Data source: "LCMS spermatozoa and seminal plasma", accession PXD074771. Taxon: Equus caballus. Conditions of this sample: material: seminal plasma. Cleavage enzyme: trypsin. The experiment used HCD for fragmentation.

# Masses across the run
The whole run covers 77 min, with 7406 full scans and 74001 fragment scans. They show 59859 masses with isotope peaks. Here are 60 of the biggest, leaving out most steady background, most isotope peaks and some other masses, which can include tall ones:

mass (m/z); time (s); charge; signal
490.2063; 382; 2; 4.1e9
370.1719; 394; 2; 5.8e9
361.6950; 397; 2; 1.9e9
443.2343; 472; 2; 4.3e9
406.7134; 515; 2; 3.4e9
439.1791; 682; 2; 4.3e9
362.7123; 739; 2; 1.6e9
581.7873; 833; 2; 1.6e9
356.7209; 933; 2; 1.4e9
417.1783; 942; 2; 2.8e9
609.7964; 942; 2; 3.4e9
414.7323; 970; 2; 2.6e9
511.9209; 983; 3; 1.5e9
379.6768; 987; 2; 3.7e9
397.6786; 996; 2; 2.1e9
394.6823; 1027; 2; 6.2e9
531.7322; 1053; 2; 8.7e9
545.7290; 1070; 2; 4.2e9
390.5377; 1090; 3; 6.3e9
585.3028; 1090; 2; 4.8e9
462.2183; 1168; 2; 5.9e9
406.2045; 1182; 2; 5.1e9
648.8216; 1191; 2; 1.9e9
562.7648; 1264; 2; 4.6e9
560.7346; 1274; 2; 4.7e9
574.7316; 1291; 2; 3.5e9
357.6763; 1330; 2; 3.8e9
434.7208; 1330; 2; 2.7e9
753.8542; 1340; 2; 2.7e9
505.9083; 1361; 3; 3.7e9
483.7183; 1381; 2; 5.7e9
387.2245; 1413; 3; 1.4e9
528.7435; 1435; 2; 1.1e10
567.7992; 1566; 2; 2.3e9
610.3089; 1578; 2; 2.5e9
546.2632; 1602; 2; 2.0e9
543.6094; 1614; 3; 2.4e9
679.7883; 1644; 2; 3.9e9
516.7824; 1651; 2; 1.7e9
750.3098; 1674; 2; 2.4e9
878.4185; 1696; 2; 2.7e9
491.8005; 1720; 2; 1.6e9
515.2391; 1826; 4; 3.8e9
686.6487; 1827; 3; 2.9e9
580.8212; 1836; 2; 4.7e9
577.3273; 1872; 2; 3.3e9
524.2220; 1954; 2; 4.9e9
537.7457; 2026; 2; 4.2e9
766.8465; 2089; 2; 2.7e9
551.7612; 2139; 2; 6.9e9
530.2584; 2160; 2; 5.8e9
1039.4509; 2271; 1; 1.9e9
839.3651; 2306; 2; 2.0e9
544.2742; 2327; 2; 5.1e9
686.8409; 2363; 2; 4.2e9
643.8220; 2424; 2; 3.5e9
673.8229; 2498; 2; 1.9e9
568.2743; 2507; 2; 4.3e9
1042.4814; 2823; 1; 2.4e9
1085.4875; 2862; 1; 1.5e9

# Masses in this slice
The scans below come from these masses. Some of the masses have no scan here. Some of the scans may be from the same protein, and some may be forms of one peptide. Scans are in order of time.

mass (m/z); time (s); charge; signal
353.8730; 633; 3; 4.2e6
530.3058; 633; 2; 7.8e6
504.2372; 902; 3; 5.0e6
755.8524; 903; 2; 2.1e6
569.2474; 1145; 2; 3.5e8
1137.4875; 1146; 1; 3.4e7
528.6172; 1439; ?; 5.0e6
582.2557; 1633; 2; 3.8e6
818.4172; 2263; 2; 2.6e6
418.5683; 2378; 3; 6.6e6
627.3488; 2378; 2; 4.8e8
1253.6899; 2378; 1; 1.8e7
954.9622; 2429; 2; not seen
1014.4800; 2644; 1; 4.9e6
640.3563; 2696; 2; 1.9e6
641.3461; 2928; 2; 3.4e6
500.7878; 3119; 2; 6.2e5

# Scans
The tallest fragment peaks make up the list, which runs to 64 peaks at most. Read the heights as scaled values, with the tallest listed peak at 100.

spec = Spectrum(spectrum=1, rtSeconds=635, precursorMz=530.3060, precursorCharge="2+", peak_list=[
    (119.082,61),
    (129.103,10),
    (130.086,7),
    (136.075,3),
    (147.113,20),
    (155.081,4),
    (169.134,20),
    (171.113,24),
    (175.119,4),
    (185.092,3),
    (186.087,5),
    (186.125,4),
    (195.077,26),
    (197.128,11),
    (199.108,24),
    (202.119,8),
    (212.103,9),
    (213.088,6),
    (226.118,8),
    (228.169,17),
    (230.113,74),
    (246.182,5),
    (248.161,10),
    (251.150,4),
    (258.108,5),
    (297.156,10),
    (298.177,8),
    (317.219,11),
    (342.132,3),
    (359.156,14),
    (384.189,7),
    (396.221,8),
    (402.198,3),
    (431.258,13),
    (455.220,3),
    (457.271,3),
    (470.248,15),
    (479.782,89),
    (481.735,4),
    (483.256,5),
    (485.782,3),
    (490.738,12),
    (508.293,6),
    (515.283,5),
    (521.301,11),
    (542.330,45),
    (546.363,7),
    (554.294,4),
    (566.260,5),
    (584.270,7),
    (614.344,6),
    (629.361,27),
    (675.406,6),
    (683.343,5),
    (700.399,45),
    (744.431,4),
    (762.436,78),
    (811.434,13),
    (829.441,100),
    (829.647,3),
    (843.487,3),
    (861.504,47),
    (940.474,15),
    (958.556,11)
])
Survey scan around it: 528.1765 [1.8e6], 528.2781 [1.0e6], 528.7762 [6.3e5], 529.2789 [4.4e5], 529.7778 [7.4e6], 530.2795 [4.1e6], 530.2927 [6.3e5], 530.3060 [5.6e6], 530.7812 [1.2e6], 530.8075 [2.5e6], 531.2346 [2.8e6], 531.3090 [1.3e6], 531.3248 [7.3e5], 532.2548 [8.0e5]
Peak identities: 147.11 (y1), 248.16 (y2), 546.36 (y4), 675.41 (y5), 762.44 (y6), 861.50 (y7), 431.26 (y7^2+), 958.56 (y8), 479.78 (y8^2+), 199.11 (b2), 298.18 (b3), 129.10 (y1-H2O), 130.09 (y1-NH3), 744.43 (y6-H2O), 843.49 (y7-H2O), 171.11 (a2), 521.30 (precursor-H2O^2+), 384.19 (SEK[Carbamidomethyl]-H2O internal), 402.20 (SEK[Carbamidomethyl] internal), 515.28 (SEK[Carbamidomethyl]I internal)
Candidate sequences:
#1 TPVSEK[Carbamidomethyl]ITK, probability 75%
From: Albumin (ALB, P35747), if the peptide is right

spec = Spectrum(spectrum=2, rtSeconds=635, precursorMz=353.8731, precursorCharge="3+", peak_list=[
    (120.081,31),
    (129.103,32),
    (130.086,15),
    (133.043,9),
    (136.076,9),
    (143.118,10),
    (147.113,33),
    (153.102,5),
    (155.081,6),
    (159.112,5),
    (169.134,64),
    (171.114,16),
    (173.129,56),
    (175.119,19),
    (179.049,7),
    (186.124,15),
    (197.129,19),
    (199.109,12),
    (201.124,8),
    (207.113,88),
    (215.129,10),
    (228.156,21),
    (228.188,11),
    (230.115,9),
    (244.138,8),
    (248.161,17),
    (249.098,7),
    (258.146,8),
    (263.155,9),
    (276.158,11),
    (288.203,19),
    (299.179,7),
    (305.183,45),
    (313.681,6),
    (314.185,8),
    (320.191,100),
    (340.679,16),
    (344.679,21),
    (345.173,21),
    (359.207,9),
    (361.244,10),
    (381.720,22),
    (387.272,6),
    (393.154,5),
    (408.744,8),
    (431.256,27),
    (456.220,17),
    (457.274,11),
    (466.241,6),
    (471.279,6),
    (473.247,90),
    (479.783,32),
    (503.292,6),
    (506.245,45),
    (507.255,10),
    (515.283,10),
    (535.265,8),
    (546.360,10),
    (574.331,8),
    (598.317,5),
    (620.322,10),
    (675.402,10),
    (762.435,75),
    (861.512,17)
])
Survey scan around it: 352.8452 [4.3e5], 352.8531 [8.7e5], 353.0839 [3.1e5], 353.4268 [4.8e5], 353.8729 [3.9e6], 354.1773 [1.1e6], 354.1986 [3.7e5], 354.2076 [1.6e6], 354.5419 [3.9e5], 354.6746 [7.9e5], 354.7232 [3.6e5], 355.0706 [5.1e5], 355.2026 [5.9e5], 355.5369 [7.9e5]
Peak identities: 147.11 (y1), 248.16 (y2), 361.24 (y3), 546.36 (y4), 675.40 (y5), 762.44 (y6), 381.72 (y6^2+), 861.51 (y7), 431.26 (y7^2+), 479.78 (y8^2+), 320.19 (y8^3+), 199.11 (b2), 129.10 (y1-H2O), 130.09 (y1-NH3), 171.11 (a2), 515.28 (SEK[Carbamidomethyl]I internal), 598.32 (PVSEK[Carbamidomethyl] internal)
Candidate sequences:
#1 TPVSEK[Carbamidomethyl]ITK, probability 90%
From: Albumin (ALB, P35747)

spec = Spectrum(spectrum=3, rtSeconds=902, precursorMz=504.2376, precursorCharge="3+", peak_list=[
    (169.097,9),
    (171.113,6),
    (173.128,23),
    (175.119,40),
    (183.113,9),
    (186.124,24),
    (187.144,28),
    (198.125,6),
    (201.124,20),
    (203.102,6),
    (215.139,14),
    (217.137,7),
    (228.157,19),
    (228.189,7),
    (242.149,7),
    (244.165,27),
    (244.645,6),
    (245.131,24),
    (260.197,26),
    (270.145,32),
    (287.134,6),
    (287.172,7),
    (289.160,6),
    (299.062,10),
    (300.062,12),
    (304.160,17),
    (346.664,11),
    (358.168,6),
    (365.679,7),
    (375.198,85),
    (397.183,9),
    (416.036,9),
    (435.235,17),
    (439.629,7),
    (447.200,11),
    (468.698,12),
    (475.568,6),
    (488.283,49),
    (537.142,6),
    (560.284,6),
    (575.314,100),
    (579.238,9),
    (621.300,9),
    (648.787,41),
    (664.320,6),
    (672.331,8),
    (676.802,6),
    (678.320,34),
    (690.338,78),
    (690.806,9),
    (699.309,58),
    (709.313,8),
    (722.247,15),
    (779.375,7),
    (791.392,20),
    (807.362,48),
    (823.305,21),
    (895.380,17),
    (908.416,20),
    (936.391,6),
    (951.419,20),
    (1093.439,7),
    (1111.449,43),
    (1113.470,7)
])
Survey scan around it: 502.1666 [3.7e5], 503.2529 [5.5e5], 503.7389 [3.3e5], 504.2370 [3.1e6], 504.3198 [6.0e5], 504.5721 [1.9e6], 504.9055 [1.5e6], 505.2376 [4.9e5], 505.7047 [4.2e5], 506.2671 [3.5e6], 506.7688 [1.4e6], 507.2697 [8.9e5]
Peak identities: 175.12 (y1), 304.16 (y2), 375.20 (y3), 488.28 (y4), 244.65 (y4^2+), 575.31 (y5), 690.34 (y6), 791.39 (y7), 951.42 (y8), 1111.45 (y9), 648.79 (y10^2+), 699.31 (y11^2+), 215.14 (b2), 560.28 (b4), 936.39 (b7), 468.70 (b7^2+), 287.13 (y2-NH3), 358.17 (y3-NH3), 672.33 (y6-H2O), 1093.44 (y9-H2O), 187.14 (a2), 173.13 (SL-CO internal), 183.11 (SL-H2O internal), 201.12 (SL internal), 287.17 (TK[Carbamidomethyl] internal), 447.20 (TK[Carbamidomethyl]C[Carbamidomethyl] internal), 537.14 (C[Carbamidomethyl]C[Carbamidomethyl]TD internal)
Candidate sequences:
#1 ITK[Carbamidomethyl]C[Carbamidomethyl]C[Carbamidomethyl]TDSLAER, probability 90%
From: Albumin (ALB, P35747)

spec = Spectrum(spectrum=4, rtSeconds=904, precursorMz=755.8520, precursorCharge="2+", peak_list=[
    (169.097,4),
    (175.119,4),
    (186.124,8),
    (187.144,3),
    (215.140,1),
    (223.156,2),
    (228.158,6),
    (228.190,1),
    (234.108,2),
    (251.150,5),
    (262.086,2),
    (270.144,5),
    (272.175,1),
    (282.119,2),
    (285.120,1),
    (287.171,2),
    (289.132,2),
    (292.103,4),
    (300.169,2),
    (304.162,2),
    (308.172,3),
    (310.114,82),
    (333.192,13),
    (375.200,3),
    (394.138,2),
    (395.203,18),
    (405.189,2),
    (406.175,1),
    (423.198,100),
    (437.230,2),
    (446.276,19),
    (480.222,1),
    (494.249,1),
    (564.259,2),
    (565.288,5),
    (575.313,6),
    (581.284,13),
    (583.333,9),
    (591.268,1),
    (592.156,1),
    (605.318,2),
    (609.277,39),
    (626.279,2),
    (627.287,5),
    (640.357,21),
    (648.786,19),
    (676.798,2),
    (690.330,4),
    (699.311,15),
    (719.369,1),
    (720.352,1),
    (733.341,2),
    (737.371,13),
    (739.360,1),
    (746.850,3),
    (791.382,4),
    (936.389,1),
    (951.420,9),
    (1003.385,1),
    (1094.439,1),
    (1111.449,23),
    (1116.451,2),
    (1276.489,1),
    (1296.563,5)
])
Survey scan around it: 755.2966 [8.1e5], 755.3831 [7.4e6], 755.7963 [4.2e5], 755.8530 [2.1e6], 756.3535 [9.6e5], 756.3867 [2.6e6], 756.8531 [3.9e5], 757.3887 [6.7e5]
Same neutral mass as scan 3, at another charge and at about the same time. The peaks in common include that scan's y2, y3, y5, y7, y8, y9, y10^2+ and y11^2+.
Peak identities: 175.12 (y1), 304.16 (y2), 375.20 (y3), 575.31 (y5), 791.38 (y7), 951.42 (y8), 1111.45 (y9), 1296.56 (y10), 648.79 (y10^2+), 699.31 (y11^2+), 215.14 (b2), 936.39 (b7), 187.14 (a2), 746.85 (precursor-H2O^2+)
Candidate sequences:
#1 ITK[Carbamidomethyl]C[Carbamidomethyl]C[Carbamidomethyl]TDSLAER, probability 90%
From: Albumin (ALB, P35747)

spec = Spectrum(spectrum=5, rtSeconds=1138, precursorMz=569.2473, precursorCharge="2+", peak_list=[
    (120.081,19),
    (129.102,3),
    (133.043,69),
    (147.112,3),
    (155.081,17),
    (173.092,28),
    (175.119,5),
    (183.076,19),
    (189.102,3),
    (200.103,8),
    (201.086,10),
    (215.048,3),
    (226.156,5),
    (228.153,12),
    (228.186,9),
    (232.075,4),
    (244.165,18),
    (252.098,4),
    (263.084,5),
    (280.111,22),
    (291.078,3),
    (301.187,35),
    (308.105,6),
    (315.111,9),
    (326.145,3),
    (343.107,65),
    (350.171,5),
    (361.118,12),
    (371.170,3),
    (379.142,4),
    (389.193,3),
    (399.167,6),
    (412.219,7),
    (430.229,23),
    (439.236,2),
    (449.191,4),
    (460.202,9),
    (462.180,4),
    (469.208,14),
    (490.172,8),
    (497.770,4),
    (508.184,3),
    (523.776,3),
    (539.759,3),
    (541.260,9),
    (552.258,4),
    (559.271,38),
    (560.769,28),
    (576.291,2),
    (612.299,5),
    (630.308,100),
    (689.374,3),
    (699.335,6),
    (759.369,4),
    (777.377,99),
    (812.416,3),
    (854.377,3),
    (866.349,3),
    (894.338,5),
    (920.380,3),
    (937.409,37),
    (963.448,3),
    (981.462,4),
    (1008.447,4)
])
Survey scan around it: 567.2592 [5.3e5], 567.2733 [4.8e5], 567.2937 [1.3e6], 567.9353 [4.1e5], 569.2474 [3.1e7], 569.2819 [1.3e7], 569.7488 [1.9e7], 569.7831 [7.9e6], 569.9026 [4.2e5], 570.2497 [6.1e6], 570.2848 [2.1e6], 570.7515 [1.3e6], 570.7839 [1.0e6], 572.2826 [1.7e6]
Peak identities: 147.11 (y1), 244.17 (y2), 301.19 (y3), 430.23 (y4), 559.27 (y5), 630.31 (y6), 777.38 (y7), 389.19 (y7^2+), 937.41 (y8), 469.21 (y8^2+), 1008.45 (y9), 201.09 (b2), 361.12 (b3), 508.18 (b4), 129.10 (y1-H2O), 226.16 (y2-H2O), 412.22 (y4-H2O), 541.26 (y5-H2O), 612.30 (y6-H2O), 759.37 (y7-H2O), 920.38 (y8-NH3), 460.20 (y8-H2O^2+), 183.08 (b2-H2O), 343.11 (b3-H2O), 490.17 (b4-H2O), 173.09 (a2), 155.08 (GP internal), 232.08 (AC[Carbamidomethyl] internal), 280.11 (C[Carbamidomethyl]F-CO internal), 308.11 (C[Carbamidomethyl]F internal), 379.14 (AC[Carbamidomethyl]F internal), 120.08 (immonium F), 133.04 (immonium C(cam))
Candidate sequences:
#1 EAC[Carbamidomethyl]FAEEGPK, probability 99%
From: Albumin (ALB, P35747)

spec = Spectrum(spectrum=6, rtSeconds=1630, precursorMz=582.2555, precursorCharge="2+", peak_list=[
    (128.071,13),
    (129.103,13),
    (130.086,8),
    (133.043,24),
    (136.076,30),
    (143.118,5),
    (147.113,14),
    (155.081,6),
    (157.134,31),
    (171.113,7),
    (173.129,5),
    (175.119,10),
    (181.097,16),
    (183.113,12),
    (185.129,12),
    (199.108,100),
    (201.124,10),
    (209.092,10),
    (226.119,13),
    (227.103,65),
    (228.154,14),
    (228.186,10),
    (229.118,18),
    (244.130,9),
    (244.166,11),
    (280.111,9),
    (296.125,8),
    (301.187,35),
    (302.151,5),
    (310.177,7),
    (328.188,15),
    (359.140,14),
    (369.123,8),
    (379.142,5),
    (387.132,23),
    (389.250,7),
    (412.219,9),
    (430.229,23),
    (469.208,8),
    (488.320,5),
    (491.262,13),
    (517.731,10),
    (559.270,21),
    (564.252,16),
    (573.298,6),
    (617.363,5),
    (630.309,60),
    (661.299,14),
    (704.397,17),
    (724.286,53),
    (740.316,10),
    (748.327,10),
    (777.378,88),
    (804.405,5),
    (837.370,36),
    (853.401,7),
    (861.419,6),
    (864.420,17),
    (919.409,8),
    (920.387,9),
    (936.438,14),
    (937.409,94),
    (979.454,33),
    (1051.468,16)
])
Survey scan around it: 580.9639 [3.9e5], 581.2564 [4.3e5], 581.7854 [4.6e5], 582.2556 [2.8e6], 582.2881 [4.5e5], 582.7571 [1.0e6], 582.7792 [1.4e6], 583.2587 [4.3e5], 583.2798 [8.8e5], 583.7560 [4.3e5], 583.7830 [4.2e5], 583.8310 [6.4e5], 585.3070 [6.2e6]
Relative to scan 5, this peptide measures about 26.02 Da heavier. The peaks in common include scan 5's y2, y3, y4, y5, y6, y7, y8 and y8^2+. Shifted by that mass: that scan's b2 to 227.10, b3 to 387.13.
Peak identities: 147.11 (y1), 244.17 (y2), 301.19 (y3), 430.23 (y4), 559.27 (y5), 630.31 (y6), 777.38 (y7), 937.41 (y8), 469.21 (y8^2+), 227.10 (b2), 387.13 (b3), 129.10 (y1-H2O), 130.09 (y1-NH3), 412.22 (y4-H2O), 920.39 (y8-NH3), 209.09 (b2-H2O), 369.12 (b3-H2O), 128.07 (a1), 199.11 (a2), 359.14 (a3), 155.08 (GP internal), 379.14 (AC[Carbamidomethyl]F internal), 133.04 (immonium C(cam))
Candidate sequences:
#1 [Delta:H(2)C(2)]-EAC[Carbamidomethyl]FAEEGPK, probability 75%
From: Albumin (ALB, P35747), if the peptide is right

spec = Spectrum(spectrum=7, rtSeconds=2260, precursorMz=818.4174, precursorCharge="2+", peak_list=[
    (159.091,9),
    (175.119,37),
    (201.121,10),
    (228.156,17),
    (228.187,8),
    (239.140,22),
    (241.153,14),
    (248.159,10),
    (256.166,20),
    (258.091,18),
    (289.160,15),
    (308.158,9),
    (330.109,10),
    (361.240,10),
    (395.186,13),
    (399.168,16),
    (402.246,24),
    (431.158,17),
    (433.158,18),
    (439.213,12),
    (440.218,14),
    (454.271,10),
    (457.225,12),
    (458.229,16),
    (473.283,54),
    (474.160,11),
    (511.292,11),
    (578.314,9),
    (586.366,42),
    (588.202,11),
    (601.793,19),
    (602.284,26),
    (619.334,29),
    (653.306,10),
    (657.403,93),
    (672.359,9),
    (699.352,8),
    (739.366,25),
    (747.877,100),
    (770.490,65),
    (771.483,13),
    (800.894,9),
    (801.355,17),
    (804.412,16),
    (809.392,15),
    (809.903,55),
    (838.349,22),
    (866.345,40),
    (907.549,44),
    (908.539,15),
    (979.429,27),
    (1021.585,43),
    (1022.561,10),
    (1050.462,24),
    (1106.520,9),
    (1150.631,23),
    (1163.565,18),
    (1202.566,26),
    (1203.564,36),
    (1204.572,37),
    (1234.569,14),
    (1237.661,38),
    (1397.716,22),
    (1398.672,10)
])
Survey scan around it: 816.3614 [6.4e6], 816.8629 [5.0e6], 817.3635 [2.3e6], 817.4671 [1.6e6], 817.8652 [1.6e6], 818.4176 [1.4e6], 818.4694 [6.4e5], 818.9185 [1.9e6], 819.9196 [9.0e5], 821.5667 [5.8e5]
Peak identities: 175.12 (y1), 289.16 (y2), 402.25 (y3), 473.28 (y4), 586.37 (y5), 657.40 (y6), 770.49 (y7), 907.55 (y8), 454.27 (y8^2+), 1021.59 (y9), 511.29 (y9^2+), 1150.63 (y10), 1237.66 (y11), 619.33 (y11^2+), 699.35 (y12^2+), 747.88 (y13^2+), 239.14 (b2), 399.17 (b3), 866.35 (b7), 979.43 (b8), 1050.46 (b9), 1163.57 (b10), 1234.57 (b11), 739.37 (y13-NH3^2+), 838.35 (a7), 809.90 (precursor-NH3^2+), 256.17 (ALA internal), 258.09 (PC[Carbamidomethyl] internal)
Candidate sequences:
#1 [Formyl]-LPC[Carbamidomethyl]SENHLALALNR, probability 85%
From: Albumin (ALB, P35747)

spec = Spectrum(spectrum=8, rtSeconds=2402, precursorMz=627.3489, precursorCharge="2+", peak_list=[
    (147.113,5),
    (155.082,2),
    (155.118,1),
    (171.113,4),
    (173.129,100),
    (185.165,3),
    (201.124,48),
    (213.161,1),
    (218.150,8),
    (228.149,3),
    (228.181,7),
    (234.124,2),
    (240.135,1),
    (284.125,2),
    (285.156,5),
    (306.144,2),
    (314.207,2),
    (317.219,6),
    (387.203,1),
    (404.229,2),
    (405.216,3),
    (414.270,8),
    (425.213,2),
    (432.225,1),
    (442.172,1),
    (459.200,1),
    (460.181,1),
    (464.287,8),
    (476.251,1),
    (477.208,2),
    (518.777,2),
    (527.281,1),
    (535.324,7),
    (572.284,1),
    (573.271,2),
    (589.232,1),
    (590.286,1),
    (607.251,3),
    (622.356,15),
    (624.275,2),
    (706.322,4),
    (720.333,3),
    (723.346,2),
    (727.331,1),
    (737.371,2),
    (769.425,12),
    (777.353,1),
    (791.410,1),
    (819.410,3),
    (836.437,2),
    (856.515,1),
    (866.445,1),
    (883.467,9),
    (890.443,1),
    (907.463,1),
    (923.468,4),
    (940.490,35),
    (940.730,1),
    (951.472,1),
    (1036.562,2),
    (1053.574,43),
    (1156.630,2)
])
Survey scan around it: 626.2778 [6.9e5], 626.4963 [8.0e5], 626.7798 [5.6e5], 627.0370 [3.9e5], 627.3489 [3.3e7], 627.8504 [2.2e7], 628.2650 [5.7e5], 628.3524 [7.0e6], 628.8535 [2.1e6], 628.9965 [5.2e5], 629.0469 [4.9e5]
Peak identities: 147.11 (y1), 218.15 (y2), 317.22 (y3), 464.29 (y4), 535.32 (y5), 622.36 (y6), 769.43 (y7), 883.47 (y8), 940.49 (y9), 1053.57 (y10), 201.12 (b2), 314.21 (b3), 866.45 (y8-NH3), 923.47 (y9-NH3), 518.78 (y10-NH3^2+), 173.13 (a2), 171.11 (LG internal), 185.17 (VL-CO internal), 213.16 (VL internal), 285.16 (LGN internal), 306.14 (FSA internal), 405.22 (SAFV internal), 432.23 (LGNF internal)
Candidate sequences:
#1 TVLGNFSAFVAK, probability 99%
From: Albumin (ALB, P35747)

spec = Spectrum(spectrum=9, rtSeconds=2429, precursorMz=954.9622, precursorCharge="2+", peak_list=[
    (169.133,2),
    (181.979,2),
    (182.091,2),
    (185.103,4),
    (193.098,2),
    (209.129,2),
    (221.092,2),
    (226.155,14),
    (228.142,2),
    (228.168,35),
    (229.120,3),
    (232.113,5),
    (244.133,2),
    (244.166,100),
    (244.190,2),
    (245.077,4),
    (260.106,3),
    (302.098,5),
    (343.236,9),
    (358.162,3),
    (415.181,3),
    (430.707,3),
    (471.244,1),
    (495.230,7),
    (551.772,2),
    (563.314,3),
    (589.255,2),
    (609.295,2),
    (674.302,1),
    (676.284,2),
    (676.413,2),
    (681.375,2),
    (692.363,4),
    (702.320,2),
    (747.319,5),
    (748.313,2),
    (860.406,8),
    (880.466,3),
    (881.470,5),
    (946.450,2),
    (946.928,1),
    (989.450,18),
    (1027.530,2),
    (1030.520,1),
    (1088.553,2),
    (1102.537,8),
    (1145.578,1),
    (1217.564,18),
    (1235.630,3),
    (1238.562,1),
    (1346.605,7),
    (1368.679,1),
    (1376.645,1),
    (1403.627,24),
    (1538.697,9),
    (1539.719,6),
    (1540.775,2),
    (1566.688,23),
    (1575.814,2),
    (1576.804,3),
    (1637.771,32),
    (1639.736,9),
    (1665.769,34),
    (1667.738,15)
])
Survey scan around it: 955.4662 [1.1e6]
Peak identities: 244.17 (y2), 343.24 (y3), 563.31 (y5), 692.36 (y6), 185.10 (b1), 589.26 (b4), 676.28 (b5), 747.32 (b6), 860.41 (b7), 989.45 (b8), 495.23 (b8^2+), 1102.54 (b9), 551.77 (b9^2+), 1217.56 (b10), 1346.61 (b11), 1403.63 (b12), 702.32 (b12^2+), 1566.69 (b13), 1665.77 (b14), 226.16 (y2-H2O), 1145.58 (y10-NH3), 1538.70 (a13), 1637.77 (a14), 946.45 (precursor-NH3^2+), 193.10 (GY-CO internal), 221.09 (GY internal), 229.12 (LD internal), 245.08 (DE internal), 302.10 (DEG internal), 358.16 (ELD internal), 415.18 (LDEG internal), 471.24 (LELD internal)
Candidate sequences:
#1 [Formyl]-RPC[Carbamidomethyl]FSALELDEGYVPK, probability 55%
From: Albumin (ALB, P35747), if the peptide is right

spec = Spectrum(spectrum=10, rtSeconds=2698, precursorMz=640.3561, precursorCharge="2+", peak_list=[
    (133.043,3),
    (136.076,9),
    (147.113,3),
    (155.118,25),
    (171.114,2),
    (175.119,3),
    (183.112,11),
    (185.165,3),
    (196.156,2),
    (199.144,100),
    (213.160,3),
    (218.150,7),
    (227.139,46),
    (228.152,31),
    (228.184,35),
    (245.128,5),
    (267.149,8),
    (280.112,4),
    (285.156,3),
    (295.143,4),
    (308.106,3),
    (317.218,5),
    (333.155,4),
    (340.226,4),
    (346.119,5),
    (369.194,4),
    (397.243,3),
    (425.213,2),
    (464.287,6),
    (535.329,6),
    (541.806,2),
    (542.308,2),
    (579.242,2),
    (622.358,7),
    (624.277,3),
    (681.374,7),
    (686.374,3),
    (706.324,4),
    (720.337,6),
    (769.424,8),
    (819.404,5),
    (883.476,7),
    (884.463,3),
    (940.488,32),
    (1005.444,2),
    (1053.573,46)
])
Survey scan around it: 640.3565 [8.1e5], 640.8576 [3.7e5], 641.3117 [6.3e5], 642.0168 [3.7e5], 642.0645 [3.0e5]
Relative to scan 8, this peptide measures about 26.01 Da heavier. Recurring here: scan 8's y3, y4, y5, y6, y7, y8, y9 and y10. Moved by the same mass: scan 8's b2 to 227.14, b3 to 340.23.
Peak identities: 147.11 (y1), 218.15 (y2), 317.22 (y3), 464.29 (y4), 535.33 (y5), 622.36 (y6), 769.42 (y7), 883.48 (y8), 940.49 (y9), 1053.57 (y10), 227.14 (b2), 340.23 (b3), 397.24 (b4), 199.14 (a2), 171.11 (LG internal), 185.17 (VL-CO internal), 213.16 (VL internal), 285.16 (LGN internal)
Candidate sequences:
#1 [Delta:H(2)C(2)]-TVLGNFSAFVAK, probability 80%
From: Albumin (ALB, P35747), if the peptide is right

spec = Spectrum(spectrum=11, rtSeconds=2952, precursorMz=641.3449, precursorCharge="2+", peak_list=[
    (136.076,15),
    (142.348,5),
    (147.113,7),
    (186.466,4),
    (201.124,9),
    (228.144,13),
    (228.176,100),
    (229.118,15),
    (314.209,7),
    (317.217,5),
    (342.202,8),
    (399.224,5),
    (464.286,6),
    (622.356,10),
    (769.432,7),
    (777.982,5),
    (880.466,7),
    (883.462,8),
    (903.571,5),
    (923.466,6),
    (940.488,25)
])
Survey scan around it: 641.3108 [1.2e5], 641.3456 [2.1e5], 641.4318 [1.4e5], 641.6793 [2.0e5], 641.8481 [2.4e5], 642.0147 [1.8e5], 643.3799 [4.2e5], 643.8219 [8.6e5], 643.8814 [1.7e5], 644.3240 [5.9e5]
Against scan 8, the neutral mass is about 27.99 Da heavier. Shared peaks include scan 8's y1, y3, y4, y6, y8 and y9. Moved by the same mass: that scan's b2 to 229.12, b3 to 342.20.
Peak identities: 147.11 (y1), 317.22 (y3), 464.29 (y4), 622.36 (y6), 883.46 (y8), 940.49 (y9), 229.12 (b2), 342.20 (b3), 399.22 (b4), 923.47 (y9-NH3), 201.12 (a2), 314.21 (a3)
Candidate sequences:
#1 [Formyl]-TVLGNFSAFVAK, probability 85%
From: Albumin (ALB, P35747)

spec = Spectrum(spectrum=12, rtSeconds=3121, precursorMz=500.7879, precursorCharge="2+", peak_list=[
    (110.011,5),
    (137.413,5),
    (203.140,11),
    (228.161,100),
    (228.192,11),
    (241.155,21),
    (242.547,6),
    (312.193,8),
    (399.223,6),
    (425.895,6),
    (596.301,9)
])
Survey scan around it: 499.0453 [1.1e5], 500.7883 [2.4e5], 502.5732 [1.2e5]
Peak identities: 203.14 (y2), 241.16 (b2), 312.19 (b3), 399.22 (b4), 596.30 (b6-H2O)
Candidate sequences:
#1 [Formyl]-LVASSQLALA, probability 40%
From: Albumin (ALB, P35747), if the peptide is right

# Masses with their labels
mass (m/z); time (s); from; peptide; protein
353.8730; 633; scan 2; TPVSEK[Carbamidomethyl]ITK; ALB
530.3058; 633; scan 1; TPVSEK[Carbamidomethyl]ITK (uncertain); ALB, if the peptide is right
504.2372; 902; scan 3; ITK[Carbamidomethyl]C[Carbamidomethyl]C[Carbamidomethyl]TDSLAER; ALB
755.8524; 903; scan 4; ITK[Carbamidomethyl]C[Carbamidomethyl]C[Carbamidomethyl]TDSLAER; ALB
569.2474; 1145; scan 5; EAC[Carbamidomethyl]FAEEGPK; ALB
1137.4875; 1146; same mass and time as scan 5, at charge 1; EAC[Carbamidomethyl]FAEEGPK; ALB
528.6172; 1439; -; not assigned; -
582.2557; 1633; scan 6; [Delta:H(2)C(2)]-EAC[Carbamidomethyl]FAEEGPK (uncertain); ALB, if the peptide is right
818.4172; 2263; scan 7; [Formyl]-LPC[Carbamidomethyl]SENHLALALNR; ALB
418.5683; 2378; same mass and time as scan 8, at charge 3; TVLGNFSAFVAK; ALB
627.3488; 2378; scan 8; TVLGNFSAFVAK; ALB
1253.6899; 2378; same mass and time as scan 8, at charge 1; TVLGNFSAFVAK; ALB
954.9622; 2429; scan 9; [Formyl]-RPC[Carbamidomethyl]FSALELDEGYVPK (uncertain); ALB, if the peptide is right
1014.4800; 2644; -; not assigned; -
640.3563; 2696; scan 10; [Delta:H(2)C(2)]-TVLGNFSAFVAK (uncertain); ALB, if the peptide is right
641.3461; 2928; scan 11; [Formyl]-TVLGNFSAFVAK; ALB
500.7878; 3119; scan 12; [Formyl]-LVASSQLALA (only a guess); ALB, if the peptide is right

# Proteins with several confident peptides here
- Scans 2, 3, 4, 5, 7, 8 and 11: 5 peptides of Albumin (ALB, P35747). These scans cover residues 469-482, 490-507, 569-580 and 588-597 of its 607 residues. Scans 1, 6, 9, 10 and 12 may belong here too.